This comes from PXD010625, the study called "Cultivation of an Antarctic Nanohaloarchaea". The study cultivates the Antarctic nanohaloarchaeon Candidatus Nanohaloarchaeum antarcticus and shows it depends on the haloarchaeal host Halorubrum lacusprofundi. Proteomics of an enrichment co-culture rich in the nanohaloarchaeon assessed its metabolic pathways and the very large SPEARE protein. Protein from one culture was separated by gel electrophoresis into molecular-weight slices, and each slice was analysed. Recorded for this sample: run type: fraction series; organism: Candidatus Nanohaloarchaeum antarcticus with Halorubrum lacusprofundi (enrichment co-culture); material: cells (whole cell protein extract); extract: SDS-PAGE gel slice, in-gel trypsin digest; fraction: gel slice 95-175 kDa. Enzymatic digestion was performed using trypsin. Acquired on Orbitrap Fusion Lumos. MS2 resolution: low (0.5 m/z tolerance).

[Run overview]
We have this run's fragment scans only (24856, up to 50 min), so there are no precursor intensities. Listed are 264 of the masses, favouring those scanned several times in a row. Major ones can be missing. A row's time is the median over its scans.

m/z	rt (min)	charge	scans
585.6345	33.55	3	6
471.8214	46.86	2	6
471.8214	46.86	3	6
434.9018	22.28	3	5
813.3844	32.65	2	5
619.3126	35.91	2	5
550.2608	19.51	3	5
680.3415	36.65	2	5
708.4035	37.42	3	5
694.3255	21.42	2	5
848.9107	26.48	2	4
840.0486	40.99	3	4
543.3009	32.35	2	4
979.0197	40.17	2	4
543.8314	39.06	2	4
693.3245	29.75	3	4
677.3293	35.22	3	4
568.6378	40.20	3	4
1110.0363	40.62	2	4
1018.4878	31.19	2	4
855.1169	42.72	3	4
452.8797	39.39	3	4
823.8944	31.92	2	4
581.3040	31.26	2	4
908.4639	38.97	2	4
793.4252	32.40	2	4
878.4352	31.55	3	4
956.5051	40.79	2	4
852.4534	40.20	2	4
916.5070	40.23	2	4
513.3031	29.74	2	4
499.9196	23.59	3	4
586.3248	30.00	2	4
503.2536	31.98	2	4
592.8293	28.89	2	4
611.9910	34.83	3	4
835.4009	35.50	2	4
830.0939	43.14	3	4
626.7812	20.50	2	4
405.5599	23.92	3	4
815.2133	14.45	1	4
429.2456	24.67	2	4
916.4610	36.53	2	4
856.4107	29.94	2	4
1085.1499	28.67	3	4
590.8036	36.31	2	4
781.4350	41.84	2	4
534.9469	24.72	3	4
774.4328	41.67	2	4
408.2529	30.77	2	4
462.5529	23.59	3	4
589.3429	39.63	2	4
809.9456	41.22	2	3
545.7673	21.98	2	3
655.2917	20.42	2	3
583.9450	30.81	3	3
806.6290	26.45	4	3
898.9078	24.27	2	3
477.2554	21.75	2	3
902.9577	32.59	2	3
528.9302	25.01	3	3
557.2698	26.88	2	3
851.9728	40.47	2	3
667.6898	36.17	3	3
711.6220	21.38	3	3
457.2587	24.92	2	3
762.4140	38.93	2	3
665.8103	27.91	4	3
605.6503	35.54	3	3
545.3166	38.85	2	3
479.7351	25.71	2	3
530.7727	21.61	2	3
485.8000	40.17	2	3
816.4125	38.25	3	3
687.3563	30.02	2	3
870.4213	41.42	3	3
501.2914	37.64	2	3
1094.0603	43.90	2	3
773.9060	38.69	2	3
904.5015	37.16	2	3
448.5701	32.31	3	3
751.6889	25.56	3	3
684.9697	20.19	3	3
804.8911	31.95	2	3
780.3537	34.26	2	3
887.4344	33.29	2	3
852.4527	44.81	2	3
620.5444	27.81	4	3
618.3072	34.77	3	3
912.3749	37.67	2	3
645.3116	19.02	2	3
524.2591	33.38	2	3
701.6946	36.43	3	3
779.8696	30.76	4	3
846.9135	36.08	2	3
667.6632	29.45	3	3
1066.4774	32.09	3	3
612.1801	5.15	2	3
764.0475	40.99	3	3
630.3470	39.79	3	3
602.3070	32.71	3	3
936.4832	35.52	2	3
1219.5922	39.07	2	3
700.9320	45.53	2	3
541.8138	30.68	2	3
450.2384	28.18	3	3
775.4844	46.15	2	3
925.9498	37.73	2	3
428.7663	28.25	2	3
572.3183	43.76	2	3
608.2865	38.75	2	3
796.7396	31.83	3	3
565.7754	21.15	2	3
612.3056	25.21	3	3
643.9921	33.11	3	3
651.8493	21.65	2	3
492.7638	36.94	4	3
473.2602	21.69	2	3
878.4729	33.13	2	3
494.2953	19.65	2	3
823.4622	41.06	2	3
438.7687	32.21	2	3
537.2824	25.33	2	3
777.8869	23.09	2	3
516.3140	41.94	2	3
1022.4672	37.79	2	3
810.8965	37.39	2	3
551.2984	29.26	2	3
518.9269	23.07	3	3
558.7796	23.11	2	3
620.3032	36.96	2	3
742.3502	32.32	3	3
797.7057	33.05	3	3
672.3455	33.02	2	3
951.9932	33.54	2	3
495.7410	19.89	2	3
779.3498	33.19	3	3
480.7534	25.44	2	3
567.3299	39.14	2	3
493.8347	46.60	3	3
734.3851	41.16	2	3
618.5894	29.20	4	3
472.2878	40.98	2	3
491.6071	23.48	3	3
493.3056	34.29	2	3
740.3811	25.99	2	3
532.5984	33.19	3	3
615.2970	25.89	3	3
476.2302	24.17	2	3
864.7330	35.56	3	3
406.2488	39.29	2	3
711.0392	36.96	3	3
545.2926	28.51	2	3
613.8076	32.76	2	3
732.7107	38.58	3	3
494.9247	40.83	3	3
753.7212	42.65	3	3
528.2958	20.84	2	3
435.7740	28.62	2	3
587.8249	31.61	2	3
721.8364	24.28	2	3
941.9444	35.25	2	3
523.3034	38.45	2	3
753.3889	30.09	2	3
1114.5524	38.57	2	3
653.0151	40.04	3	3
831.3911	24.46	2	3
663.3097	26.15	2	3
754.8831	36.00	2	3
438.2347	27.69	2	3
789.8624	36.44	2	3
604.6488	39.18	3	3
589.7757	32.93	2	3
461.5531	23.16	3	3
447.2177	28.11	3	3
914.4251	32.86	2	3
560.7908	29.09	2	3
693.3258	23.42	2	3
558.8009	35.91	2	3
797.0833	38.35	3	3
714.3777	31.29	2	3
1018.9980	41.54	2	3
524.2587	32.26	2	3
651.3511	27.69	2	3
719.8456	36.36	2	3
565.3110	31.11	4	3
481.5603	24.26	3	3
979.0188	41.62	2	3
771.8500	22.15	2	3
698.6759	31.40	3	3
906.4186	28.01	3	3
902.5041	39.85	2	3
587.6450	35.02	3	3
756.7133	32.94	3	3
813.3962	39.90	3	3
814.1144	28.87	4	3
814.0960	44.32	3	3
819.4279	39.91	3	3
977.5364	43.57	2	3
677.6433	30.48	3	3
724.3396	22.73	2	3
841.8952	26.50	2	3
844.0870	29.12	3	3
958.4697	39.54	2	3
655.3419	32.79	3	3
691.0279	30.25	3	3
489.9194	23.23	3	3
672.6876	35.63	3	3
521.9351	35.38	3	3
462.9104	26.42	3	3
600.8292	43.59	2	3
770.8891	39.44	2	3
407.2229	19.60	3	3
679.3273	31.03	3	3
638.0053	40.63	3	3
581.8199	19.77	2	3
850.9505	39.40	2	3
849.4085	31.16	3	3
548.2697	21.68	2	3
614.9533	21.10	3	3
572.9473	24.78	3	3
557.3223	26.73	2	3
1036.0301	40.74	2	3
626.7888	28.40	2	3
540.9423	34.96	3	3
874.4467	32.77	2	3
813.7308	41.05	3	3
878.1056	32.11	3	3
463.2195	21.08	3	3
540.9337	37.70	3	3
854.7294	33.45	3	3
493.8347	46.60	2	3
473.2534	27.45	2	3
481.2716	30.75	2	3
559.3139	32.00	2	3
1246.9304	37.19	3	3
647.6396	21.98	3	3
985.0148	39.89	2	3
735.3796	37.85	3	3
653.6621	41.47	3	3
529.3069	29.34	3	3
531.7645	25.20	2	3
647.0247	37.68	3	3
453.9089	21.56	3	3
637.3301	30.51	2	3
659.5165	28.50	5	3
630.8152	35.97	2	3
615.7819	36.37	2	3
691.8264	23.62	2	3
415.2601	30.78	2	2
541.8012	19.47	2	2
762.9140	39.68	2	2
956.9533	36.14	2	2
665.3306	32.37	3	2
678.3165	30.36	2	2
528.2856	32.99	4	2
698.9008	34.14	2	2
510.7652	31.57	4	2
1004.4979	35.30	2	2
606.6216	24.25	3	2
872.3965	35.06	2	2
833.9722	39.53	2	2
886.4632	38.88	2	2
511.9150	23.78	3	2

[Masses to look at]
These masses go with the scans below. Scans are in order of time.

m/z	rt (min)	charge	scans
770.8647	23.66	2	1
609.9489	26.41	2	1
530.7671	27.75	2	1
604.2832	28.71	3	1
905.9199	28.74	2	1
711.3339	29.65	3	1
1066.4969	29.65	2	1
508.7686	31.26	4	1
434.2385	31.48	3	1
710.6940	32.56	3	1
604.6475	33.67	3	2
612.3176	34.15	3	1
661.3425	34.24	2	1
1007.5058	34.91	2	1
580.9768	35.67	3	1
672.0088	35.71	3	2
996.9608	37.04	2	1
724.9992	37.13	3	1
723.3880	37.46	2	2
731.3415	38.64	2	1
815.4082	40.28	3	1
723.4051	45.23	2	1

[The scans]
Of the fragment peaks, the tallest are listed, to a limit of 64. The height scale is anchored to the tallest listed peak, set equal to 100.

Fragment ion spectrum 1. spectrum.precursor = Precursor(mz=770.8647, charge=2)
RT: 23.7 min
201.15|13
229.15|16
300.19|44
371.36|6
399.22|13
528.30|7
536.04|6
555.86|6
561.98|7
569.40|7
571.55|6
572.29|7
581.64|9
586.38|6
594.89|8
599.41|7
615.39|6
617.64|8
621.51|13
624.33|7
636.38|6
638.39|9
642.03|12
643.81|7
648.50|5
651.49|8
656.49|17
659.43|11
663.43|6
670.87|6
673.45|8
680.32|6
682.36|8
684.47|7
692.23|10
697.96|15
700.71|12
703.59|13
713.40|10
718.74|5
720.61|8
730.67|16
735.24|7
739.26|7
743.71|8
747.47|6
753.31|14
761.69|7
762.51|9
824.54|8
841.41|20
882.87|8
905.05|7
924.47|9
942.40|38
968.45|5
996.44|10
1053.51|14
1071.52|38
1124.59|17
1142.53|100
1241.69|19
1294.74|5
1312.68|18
Interpretation: DIAVAETANQDEHK
Probability correct: 0.99
Peaks accounted for: 201.15 a2, 229.15 b2, 300.19 b3, 371.36 a4, 399.22 b4, 528.30 y4, 599.41 b6, 621.51 y11++, 638.39 y5-H2O, 682.36 b7-H2O, 697.96 b13++, 713.40 y13++, 753.31 y6-NH3, 841.41 y7, 924.47 y8-H2O, 942.40 y8, 996.44 b10-NH3, 1053.51 y9-H2O, 1071.52 y9, 1124.59 y10-H2O, 1142.53 y10, 1241.69 y11, 1294.74 y12-H2O, 1312.68 y12

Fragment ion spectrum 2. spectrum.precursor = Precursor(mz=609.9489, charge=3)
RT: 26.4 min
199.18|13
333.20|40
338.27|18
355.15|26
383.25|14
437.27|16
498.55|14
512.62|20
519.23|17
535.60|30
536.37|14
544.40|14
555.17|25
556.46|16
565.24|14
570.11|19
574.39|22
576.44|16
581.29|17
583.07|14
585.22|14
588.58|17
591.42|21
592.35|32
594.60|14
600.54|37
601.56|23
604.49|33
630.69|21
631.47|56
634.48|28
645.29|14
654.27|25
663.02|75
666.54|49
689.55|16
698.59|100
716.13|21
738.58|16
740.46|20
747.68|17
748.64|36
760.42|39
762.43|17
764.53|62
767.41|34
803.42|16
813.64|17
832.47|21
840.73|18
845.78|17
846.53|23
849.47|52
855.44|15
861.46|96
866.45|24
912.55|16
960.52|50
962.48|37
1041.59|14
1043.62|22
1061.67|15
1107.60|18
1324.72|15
Interpretation: FGQVAGC[+57.0215]M[+15.9949]VTEGHVYR with an M+1 precursor
Probability correct: 0.99
Peaks accounted for: 333.20 b3, 338.27 y2, 437.27 y3, 574.39 y4, 631.47 y5, 634.48 y10++, 663.02 y11++, 698.59 y12++, 760.42 y6, 840.73 y15++, 861.46 y7, 960.52 y8, 1107.60 y9, 1324.72 y11

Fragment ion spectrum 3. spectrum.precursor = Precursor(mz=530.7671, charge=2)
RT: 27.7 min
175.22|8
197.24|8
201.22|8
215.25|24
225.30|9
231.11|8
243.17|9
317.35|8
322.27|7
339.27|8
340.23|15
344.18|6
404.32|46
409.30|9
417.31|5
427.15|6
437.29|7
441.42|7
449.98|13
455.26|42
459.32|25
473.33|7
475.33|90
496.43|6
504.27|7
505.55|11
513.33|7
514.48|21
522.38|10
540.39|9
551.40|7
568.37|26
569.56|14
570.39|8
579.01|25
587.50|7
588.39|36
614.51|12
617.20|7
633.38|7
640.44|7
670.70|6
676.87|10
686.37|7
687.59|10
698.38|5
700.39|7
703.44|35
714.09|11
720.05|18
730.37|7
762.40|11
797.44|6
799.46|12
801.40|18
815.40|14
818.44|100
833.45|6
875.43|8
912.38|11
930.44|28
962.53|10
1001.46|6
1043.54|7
Interpretation: ELDDLASAAR
Probability correct: 0.99
Peaks accounted for: 175.22 y1, 215.25 a2, 225.30 b2-H2O, 243.17 b2, 317.35 y3, 340.23 b3-H2O, 404.32 y4, 455.26 b4-H2O, 473.33 b4, 475.33 y5, 568.37 b5-H2O, 588.39 y6, 686.37 y7-NH3, 703.44 y7, 797.44 b8-H2O, 801.40 y8-NH3, 815.40 b8, 818.44 y8

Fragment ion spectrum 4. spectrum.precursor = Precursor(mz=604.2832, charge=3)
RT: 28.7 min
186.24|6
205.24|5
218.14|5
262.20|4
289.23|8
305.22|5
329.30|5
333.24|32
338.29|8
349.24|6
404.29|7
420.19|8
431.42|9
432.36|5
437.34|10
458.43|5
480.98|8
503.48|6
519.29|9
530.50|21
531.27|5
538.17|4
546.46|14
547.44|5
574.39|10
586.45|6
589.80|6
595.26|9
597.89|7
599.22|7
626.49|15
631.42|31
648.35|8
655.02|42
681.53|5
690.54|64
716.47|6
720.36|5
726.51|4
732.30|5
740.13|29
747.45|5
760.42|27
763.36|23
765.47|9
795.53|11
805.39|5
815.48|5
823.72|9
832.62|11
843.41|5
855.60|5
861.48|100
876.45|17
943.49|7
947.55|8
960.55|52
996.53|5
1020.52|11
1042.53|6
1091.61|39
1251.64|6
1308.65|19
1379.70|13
Interpretation: FGQVAGC[+57.0215]MVTEGHVYR
Probability correct: 0.99
Peaks accounted for: 205.24 b2, 305.22 a3, 333.24 b3, 338.29 y2, 404.29 a4, 431.42 y7++, 437.34 y3, 480.98 y8++, 503.48 b5, 546.46 y9++, 574.39 y4, 626.49 y10++, 631.42 y5, 655.02 y11++, 681.53 y12-H2O++, 690.54 y12++, 720.36 b7, 740.13 y13++, 760.42 y6, 832.62 y15++, 843.41 y7-H2O, 861.48 y7, 943.49 y8-NH3, 960.55 y8, 1091.61 y9, 1251.64 y10, 1308.65 y11, 1379.70 y12

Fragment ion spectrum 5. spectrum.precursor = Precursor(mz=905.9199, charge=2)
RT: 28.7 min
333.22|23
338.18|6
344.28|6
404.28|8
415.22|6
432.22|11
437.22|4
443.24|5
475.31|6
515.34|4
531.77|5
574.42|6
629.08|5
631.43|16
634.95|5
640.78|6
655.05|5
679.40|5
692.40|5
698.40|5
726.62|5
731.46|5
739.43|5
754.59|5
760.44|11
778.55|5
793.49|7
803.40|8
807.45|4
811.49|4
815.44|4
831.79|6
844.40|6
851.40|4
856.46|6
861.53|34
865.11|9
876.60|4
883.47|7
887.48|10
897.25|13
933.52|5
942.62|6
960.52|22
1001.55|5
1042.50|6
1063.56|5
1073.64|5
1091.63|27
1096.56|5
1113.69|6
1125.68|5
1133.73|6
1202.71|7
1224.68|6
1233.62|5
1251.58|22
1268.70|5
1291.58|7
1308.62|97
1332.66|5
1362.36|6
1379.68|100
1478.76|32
The same neutral mass as scan 4, in a different charge state and at about the same time. The peaks in common include scan 4's y6, y7, y8, y9, y10, y11, y11++ and y12.
Interpretation: FGQVAGC[+57.0215]MVTEGHVYR
Probability correct: 0.99
Peaks accounted for: 333.22 b3, 338.18 y2, 404.28 a4, 415.22 b4-NH3, 432.22 b4, 437.22 y3, 475.31 a5, 574.42 y4, 631.43 y5, 655.05 y11++, 692.40 a7, 760.44 y6, 844.40 y7-NH3, 851.40 b8, 861.53 y7, 897.25 prec-H2O++, 933.52 b9-NH3, 942.62 y8-H2O, 960.52 y8, 1073.64 y9-H2O, 1091.63 y9, 1233.62 y10-H2O, 1251.58 y10, 1291.58 y11-NH3, 1308.62 y11, 1379.68 y12, 1478.76 y13

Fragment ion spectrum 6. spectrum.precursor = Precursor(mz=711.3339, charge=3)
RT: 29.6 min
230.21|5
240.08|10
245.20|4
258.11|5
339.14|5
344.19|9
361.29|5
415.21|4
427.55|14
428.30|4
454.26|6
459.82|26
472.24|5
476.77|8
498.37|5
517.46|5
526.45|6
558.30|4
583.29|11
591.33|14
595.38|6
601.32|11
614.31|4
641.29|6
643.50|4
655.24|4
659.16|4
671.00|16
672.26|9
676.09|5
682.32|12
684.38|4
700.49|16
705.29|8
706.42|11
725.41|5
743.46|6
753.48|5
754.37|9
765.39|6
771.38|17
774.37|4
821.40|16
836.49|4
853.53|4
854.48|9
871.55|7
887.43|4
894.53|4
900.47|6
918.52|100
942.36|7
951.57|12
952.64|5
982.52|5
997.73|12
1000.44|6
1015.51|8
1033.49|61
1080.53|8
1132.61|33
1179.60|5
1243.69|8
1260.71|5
Interpretation: EQVDEVATQVDPDDTETLK
Probability correct: 0.99
Peaks accounted for: 230.21 a2, 240.08 b2-H2O, 258.11 b2, 339.14 b3-H2O, 344.19 y3-NH3, 361.29 y3, 454.26 b4-H2O, 459.82 y8++, 472.24 b4, 517.46 y9++, 583.29 b5-H2O, 591.33 y5, 601.32 b5, 682.32 b6-H2O, 700.49 b6, 706.42 y6, 743.46 a7, 753.48 b7-H2O, 754.37 b7-NH3, 771.38 b7, 821.40 y7, 854.48 b8-H2O, 900.47 y8-H2O, 918.52 y8, 982.52 b9-H2O, 1000.44 b9, 1015.51 y9-H2O, 1033.49 y9, 1132.61 y10, 1243.69 y11-NH3, 1260.71 y11

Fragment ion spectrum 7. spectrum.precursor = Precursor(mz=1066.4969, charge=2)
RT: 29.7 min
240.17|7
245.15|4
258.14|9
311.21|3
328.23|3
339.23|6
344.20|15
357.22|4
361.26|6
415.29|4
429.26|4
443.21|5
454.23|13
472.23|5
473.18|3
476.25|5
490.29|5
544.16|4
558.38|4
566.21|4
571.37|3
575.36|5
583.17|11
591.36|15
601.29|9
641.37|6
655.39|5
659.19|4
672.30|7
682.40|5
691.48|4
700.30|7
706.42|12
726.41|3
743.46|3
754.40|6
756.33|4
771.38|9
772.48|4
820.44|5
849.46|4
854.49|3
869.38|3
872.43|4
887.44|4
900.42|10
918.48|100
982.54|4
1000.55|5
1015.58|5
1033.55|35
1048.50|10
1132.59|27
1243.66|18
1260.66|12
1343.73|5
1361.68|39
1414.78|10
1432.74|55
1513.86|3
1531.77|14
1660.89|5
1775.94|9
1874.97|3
Same neutral mass as scan 6, in a different charge state and at about the same time. Recurring here: scan 6's b9, y3, y5, y6, y8, y9, y10 and y11.
Interpretation: EQVDEVATQVDPDDTETLK
Probability correct: 0.99
Peaks accounted for: 240.17 b2-H2O, 258.14 b2, 339.23 b3-H2O, 344.20 y3-NH3, 357.22 b3, 361.26 y3, 454.23 b4-H2O, 472.23 b4, 490.29 y4, 583.17 b5-H2O, 591.36 y5, 601.29 b5, 682.40 b6-H2O, 700.30 b6, 706.42 y6, 743.46 a7, 754.40 b7-NH3, 771.38 b7, 772.48 b7 isotope, 854.49 b8-H2O, 872.43 b8, 900.42 y8-H2O, 918.48 y8, 982.54 b9-H2O, 1000.55 b9, 1015.58 y9-H2O, 1033.55 y9, 1132.59 y10, 1243.66 y11-NH3, 1260.66 y11, 1343.73 y12-H2O, 1361.68 y12, 1414.78 y13-H2O, 1432.74 y13, 1513.86 y14-H2O, 1531.77 y14, 1660.89 y15, 1775.94 y16, 1874.97 y17

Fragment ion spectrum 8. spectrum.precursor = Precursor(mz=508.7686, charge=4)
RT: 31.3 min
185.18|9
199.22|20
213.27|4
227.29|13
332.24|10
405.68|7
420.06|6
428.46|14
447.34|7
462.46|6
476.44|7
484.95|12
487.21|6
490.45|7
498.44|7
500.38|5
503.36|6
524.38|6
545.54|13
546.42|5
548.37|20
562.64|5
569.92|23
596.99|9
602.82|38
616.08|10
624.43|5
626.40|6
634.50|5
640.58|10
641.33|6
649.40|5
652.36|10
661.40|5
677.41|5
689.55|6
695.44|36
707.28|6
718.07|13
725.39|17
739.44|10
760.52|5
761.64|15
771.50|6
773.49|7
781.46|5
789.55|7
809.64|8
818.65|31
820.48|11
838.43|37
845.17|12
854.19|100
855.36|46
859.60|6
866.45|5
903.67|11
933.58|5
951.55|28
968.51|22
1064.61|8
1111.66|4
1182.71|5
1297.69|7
Interpretation: ILVANSHDTILC[+57.0215]FTDKGK
Probability correct: 0.99
Peaks accounted for: 199.22 a2, 227.29 b2, 332.24 y3, 428.46 y7++, 447.34 y4, 476.44 b9++, 484.95 y8++, 548.37 y5, 569.92 y15+++, 596.99 y16-H2O+++ or y16-NH3+++, 602.82 y16+++, 640.58 y17+++ or y11-H2O++, 649.40 y11++, 677.41 y6-H2O, 695.44 y6, 718.07 y12++, 761.64 y13++, 818.65 y14++, 838.43 y7-NH3, 845.17 y15-H2O++, 854.19 y15++, 903.67 y16++, 933.58 b9-H2O, 951.55 b9 or y8-NH3, 968.51 y8, 1064.61 b10, 1182.71 y10, 1297.69 y11

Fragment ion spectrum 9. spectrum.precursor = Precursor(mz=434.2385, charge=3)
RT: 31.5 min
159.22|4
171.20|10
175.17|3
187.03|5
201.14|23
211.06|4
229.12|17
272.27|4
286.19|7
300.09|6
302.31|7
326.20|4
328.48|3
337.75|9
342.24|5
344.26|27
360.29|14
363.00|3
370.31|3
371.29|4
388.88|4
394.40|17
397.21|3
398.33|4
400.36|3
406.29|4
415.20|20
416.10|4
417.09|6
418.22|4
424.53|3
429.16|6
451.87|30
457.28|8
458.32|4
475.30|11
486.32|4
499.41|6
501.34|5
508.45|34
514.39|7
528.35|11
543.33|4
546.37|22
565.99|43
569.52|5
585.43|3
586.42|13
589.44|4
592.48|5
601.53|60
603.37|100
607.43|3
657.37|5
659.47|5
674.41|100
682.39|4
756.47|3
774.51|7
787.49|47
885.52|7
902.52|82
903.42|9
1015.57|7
Interpretation: VADIDLAGWGRK
Probability correct: 0.99
Peaks accounted for: 159.22 Imm-W, 171.20 b2, 337.75 y6++, 342.24 y3-H2O, 360.29 y3, 394.40 y7++, 451.87 y8++, 486.32 a5, 508.45 y9++, 514.39 b5, 528.35 y4-H2O, 546.37 y4, 565.99 y10++, 586.42 y5-NH3, 601.53 y11++, 603.37 y5, 657.37 y6-NH3, 674.41 y6, 787.49 y7, 885.52 y8-NH3, 902.52 y8, 903.42 y8 isotope, 1015.57 y9

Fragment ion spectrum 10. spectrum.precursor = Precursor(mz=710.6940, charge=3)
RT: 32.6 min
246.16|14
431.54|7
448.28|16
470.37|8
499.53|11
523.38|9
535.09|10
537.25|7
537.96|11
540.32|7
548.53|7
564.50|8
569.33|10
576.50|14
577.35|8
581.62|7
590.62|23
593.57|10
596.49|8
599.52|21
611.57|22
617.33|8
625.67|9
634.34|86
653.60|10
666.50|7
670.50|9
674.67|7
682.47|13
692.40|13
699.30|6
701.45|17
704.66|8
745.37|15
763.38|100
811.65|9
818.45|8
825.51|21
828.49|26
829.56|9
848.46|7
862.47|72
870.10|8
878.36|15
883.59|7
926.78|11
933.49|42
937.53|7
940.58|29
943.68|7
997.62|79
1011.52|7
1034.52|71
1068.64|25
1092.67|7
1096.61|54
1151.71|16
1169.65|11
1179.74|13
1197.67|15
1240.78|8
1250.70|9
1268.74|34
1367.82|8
Interpretation: IRDLLVDDGVTAVEGESDAR
Probability correct: 0.99
Peaks accounted for: 246.16 y2, 448.28 y4, 470.37 a4, 499.53 b9++, 577.35 y5, 590.62 b11-H2O++, 599.52 b11++, 611.57 b5, 617.33 y6-NH3, 634.34 y6, 653.60 y13++, 682.47 a6, 745.37 y7-H2O, 763.38 y7, 825.51 b7, 862.47 y8, 933.49 y9, 940.58 b8, 997.62 b9, 1034.52 y10, 1096.61 b10, 1179.74 b11-H2O, 1197.67 b11, 1250.70 b12-H2O, 1268.74 b12, 1367.82 b13

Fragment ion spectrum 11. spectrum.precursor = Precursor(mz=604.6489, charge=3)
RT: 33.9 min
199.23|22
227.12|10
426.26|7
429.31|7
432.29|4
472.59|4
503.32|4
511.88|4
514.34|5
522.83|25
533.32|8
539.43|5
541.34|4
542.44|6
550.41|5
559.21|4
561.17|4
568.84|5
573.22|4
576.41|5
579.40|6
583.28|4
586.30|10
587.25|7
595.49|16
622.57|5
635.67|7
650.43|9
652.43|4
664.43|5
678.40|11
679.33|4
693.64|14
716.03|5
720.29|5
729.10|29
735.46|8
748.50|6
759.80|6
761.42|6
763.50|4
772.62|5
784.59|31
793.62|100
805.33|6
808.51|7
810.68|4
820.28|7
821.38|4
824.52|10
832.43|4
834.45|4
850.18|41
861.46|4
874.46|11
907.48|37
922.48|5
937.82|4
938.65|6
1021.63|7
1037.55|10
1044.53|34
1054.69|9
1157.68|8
Interpretation: LLEADLLHGDAMTVTGR
Probability correct: 0.99
Peaks accounted for: 199.23 a2, 227.12 b2, 432.29 y4, 522.83 y10++, 533.32 y5, 539.43 b10++, 542.44 b5, 579.40 y11++, 664.43 y6, 693.64 y13++, 729.10 y14++, 735.46 y7, 784.59 y15-H2O++, 793.62 y15++, 832.43 y8-H2O, 850.18 y16++, 907.48 y9, 1044.53 y10, 1157.68 y11

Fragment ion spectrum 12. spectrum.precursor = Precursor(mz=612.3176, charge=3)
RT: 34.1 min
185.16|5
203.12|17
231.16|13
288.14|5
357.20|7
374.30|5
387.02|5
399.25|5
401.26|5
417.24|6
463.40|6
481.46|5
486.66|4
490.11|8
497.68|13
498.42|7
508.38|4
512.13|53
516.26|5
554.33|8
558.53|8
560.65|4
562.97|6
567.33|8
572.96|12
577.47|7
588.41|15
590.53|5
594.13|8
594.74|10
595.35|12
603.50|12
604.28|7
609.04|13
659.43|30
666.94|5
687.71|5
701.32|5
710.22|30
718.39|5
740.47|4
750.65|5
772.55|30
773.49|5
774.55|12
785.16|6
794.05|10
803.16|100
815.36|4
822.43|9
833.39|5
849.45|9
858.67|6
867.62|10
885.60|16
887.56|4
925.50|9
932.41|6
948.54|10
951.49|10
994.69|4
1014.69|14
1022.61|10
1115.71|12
Interpretation: TEGESDTTELLATIAKR
Probability correct: 0.99
Peaks accounted for: 203.12 a2, 231.16 b2, 288.14 b3, 374.30 y3, 399.25 b4-H2O, 417.24 b4, 558.53 y10++, 588.41 y5, 609.04 y11++, 659.43 y6, 710.22 y13++, 772.55 y7, 773.49 y7 isotope, 774.55 y14++, 794.05 y15-H2O++, 803.16 y15++, 867.62 y16++ or y8-H2O, 885.60 y8, 932.41 b9-H2O, 1014.69 y9, 1115.71 y10

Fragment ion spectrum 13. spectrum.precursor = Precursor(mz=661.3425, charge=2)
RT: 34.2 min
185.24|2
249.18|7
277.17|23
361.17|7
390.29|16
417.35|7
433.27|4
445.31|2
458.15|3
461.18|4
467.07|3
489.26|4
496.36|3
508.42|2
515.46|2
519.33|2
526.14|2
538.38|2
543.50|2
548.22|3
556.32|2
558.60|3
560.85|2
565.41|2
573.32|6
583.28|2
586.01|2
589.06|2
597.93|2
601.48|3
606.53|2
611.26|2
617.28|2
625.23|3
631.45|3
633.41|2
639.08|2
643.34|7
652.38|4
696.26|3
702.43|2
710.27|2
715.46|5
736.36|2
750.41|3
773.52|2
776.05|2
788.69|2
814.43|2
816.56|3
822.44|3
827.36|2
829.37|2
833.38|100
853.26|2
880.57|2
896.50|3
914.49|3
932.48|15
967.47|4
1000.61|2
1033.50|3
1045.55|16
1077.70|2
Interpretation: YLLVPYPDGER
Probability correct: 0.99
Peaks accounted for: 249.18 a2, 277.17 b2, 361.17 y3, 390.29 b3, 417.35 y7++, 489.26 b4, 573.32 y5, 652.38 prec-H2O++, 736.36 y6, 833.38 y7, 914.49 y8-H2O, 932.48 y8, 1045.55 y9

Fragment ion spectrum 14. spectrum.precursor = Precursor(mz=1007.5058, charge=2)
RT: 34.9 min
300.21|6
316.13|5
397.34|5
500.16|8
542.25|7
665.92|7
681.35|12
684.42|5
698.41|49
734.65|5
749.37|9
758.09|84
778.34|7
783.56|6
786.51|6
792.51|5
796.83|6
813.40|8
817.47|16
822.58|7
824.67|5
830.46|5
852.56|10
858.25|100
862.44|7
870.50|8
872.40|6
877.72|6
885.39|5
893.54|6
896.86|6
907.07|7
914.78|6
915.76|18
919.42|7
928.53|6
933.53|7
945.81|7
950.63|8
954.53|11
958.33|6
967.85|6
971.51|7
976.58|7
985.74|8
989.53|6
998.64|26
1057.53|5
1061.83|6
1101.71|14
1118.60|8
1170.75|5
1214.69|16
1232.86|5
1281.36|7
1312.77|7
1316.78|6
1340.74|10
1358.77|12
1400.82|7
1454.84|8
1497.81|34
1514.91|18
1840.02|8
Interpretation: IADAEPSVLFTGDGFYRR
Probability correct: 0.99
Peaks accounted for: 300.21 b3, 500.16 b5, 665.92 y11++, 681.35 y5-NH3, 684.42 b7, 698.41 y5, 749.37 y13-H2O++ or y13-NH3++, 758.09 y13++, 783.56 b8, 813.40 y6, 822.58 y14++, 852.56 y7-H2O, 858.25 y15++, 870.50 y7, 915.76 y16++, 954.53 y8-NH3, 971.51 y8, 998.64 prec-H2O++, 1101.71 y9-NH3, 1118.60 y9, 1214.69 y10-NH3, 1312.77 y11-H2O, 1316.78 b13, 1400.82 y12-NH3, 1497.81 y13-NH3, 1514.91 y13, 1840.02 b17

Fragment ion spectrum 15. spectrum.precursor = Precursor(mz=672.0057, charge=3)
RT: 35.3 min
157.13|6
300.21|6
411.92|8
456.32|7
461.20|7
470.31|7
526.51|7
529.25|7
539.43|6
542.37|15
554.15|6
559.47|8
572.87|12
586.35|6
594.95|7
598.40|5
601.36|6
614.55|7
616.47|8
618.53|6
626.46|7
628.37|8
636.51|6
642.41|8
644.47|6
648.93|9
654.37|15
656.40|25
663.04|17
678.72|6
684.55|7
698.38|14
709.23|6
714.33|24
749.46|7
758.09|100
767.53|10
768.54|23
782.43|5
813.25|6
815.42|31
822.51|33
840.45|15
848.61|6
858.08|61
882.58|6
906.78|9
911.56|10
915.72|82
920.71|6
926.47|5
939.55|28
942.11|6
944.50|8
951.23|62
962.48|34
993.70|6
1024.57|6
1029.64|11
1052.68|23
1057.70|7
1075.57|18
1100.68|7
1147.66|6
Same neutral mass as scan 14, at another charge and at about the same time. Recurring here: scan 14's b3, y5, y13++, y14++, y15++ and y16++.
Interpretation: IADAEPSVLFTGDGFYRR
Probability correct: 0.99
Peaks accounted for: 300.21 b3, 572.87 b11++, 601.36 b12++, 616.47 y10++, 656.40 a7, 698.38 y5, 758.09 y13++, 822.51 y14++, 858.08 y15++, 906.78 y16-H2O++ or y16-NH3++, 911.56 b17-H2O++, 915.72 y16++, 920.71 b17++, 951.23 y17++

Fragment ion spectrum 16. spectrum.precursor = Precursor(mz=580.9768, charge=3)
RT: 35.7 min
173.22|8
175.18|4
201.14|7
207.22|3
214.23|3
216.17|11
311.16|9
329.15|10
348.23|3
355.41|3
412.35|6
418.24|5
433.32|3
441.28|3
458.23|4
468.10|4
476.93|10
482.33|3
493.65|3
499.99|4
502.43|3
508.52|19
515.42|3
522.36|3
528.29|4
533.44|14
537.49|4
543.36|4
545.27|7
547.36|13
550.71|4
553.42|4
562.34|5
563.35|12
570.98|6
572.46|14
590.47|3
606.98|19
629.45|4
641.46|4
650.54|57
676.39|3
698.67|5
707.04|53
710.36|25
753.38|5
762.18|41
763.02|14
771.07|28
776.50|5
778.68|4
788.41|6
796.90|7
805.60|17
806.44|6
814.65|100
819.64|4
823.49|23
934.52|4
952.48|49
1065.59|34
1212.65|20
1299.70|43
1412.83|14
Interpretation: unidentified

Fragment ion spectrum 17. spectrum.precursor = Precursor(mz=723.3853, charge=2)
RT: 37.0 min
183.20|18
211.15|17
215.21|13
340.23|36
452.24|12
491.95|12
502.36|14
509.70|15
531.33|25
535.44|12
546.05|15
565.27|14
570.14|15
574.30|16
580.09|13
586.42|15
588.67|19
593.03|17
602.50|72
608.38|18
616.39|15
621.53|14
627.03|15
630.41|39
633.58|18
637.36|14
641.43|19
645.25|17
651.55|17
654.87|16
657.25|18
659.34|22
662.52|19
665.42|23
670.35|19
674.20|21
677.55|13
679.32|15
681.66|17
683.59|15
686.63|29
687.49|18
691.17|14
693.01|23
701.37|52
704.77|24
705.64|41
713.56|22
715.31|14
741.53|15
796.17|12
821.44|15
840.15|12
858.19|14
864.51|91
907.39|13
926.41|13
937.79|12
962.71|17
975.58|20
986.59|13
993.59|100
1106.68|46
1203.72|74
Interpretation: ELPIEYAVELNR
Probability correct: 0.85
Other possibilities: ELPLEYAVELNR (0.10)
Peaks accounted for, taking the likeliest candidate: 215.21 a2, 340.23 b3, 531.33 y4, 602.50 y10++, 630.41 y5, 701.37 y6, 864.51 y7, 975.58 y8-H2O, 993.59 y8, 1106.68 y9, 1203.72 y10

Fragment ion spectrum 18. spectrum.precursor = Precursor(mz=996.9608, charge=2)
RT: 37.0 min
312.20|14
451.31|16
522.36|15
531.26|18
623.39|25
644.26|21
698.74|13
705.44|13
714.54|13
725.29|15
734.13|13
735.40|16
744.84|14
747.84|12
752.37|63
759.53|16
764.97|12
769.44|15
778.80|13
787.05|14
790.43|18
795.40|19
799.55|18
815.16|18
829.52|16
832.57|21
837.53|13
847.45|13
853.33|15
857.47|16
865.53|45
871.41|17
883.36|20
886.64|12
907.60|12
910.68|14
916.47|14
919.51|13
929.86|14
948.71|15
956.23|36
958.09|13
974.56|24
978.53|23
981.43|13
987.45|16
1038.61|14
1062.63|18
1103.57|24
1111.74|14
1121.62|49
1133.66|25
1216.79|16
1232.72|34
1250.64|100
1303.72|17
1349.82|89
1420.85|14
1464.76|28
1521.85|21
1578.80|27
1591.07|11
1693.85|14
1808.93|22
Interpretation: IADDGGDVEQQIETAFER
Probability correct: 0.99
Peaks accounted for: 451.31 y3, 522.36 y4, 623.39 y5, 644.26 b7, 725.29 b8-H2O, 735.40 y6-NH3, 752.37 y6, 847.45 y7-H2O or y15++, 865.53 y7, 1103.57 y9-H2O, 1121.62 y9, 1250.64 y10, 1349.82 y11, 1464.76 y12, 1521.85 y13, 1578.80 y14, 1693.85 y15, 1808.93 y16

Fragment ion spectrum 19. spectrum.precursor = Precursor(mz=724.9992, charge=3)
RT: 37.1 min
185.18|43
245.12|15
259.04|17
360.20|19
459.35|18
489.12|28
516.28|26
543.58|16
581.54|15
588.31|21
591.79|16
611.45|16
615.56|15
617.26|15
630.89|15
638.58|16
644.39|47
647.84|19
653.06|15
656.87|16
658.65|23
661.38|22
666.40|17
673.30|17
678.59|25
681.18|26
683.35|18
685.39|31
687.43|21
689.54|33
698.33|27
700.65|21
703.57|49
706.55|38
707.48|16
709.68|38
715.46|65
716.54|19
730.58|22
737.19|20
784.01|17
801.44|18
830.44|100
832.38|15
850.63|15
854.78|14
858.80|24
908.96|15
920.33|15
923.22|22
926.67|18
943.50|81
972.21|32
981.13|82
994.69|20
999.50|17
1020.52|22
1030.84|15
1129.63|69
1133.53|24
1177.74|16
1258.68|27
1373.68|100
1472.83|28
Interpretation: LVDEDEVDEWLDAQGHFR
Probability correct: 0.99
Peaks accounted for: 185.18 a2, 459.35 y3, 516.28 y4, 644.39 y5, 683.35 b6-H2O, 687.43 y11++ or y17+++, 715.46 y6, 716.54 y6 isotope, 737.19 y12++, 801.44 y13++, 830.44 y7, 858.80 y14++, 926.67 b16++, 943.50 y8, 972.21 y16-H2O++, 981.13 y16++, 1030.84 y17++, 1129.63 y9, 1258.68 y10, 1373.68 y11, 1472.83 y12

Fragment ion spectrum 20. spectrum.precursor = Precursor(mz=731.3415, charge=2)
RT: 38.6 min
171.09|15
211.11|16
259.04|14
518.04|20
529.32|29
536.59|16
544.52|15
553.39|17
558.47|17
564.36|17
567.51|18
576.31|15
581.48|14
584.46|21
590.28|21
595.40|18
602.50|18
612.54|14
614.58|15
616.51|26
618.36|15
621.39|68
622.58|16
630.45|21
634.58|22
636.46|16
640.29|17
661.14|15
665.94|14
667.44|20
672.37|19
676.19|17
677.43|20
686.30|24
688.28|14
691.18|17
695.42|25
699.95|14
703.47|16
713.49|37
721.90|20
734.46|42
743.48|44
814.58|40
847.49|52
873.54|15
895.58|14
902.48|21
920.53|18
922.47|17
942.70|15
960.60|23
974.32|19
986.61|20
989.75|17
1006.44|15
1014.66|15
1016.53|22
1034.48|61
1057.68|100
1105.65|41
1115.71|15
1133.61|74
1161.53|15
Interpretation: no peptide assigned

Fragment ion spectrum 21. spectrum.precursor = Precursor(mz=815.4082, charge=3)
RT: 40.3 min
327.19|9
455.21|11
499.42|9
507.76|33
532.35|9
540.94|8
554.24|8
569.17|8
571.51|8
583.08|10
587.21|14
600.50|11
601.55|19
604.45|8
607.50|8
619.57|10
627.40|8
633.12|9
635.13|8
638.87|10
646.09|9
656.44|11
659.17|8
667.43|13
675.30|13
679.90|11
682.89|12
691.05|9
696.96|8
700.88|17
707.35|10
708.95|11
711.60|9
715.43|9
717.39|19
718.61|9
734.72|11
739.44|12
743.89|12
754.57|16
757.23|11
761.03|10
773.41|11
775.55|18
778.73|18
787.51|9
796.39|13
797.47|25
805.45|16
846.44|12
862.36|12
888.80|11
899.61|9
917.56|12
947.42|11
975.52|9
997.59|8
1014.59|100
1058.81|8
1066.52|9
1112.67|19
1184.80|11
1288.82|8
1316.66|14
Interpretation: NVLQPMGWDAFGLPAENAAISNK with an M+1 precursor
Probability correct: 0.99
Peaks accounted for: 327.19 b3, 455.21 b4, 507.76 y10++, 532.35 y5, 659.17 b12++, 715.43 b13++, 717.39 y7, 846.44 y8, 917.56 y9, 997.59 y10-NH3, 1014.59 y10, 1112.67 b10, 1184.80 y12, 1316.66 b12

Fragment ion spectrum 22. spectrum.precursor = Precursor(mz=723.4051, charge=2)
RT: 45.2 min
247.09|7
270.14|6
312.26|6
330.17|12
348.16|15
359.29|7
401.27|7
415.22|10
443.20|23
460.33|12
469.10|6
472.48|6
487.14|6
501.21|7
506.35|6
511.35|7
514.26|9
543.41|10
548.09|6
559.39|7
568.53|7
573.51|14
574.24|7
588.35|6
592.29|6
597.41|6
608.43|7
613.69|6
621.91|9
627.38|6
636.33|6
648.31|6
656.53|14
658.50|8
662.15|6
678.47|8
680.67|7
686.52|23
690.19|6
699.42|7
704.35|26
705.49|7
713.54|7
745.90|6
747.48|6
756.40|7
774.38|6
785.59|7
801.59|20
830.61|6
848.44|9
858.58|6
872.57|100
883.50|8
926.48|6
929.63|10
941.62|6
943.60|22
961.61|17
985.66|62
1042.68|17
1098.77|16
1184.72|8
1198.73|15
Interpretation: MDTLIADLLTLAR
Probability correct: 0.99
Peaks accounted for: 247.09 b2, 330.17 b3-H2O, 348.16 b3, 359.29 y3, 401.27 y7++, 443.20 b4-H2O, 460.33 y4, 573.51 y5, 574.24 b5, 627.38 b6-H2O, 686.52 y6, 801.59 y7, 872.57 y8, 985.66 y9, 1098.77 y10

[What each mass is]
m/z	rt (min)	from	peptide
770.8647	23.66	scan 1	DIAVAETANQDEHK
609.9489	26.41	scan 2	FGQVAGC[+57.0215]M[+15.9949]VTEGHVYR with an M+1 precursor
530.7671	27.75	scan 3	ELDDLASAAR
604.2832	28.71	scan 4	FGQVAGC[+57.0215]MVTEGHVYR
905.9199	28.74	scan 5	FGQVAGC[+57.0215]MVTEGHVYR
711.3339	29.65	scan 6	EQVDEVATQVDPDDTETLK
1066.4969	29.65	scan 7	EQVDEVATQVDPDDTETLK
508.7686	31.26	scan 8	ILVANSHDTILC[+57.0215]FTDKGK
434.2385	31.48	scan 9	VADIDLAGWGRK
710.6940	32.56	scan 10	IRDLLVDDGVTAVEGESDAR
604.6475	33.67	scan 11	LLEADLLHGDAMTVTGR
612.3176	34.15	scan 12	TEGESDTTELLATIAKR
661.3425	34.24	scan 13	YLLVPYPDGER
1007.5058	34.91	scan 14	IADAEPSVLFTGDGFYRR
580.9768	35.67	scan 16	no label
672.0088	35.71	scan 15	IADAEPSVLFTGDGFYRR
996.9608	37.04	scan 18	IADDGGDVEQQIETAFER
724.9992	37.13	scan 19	LVDEDEVDEWLDAQGHFR
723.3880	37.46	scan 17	ELPIEYAVELNR
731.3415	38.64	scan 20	no label
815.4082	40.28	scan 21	NVLQPMGWDAFGLPAENAAISNK with an M+1 precursor
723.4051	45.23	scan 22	MDTLIADLLTLAR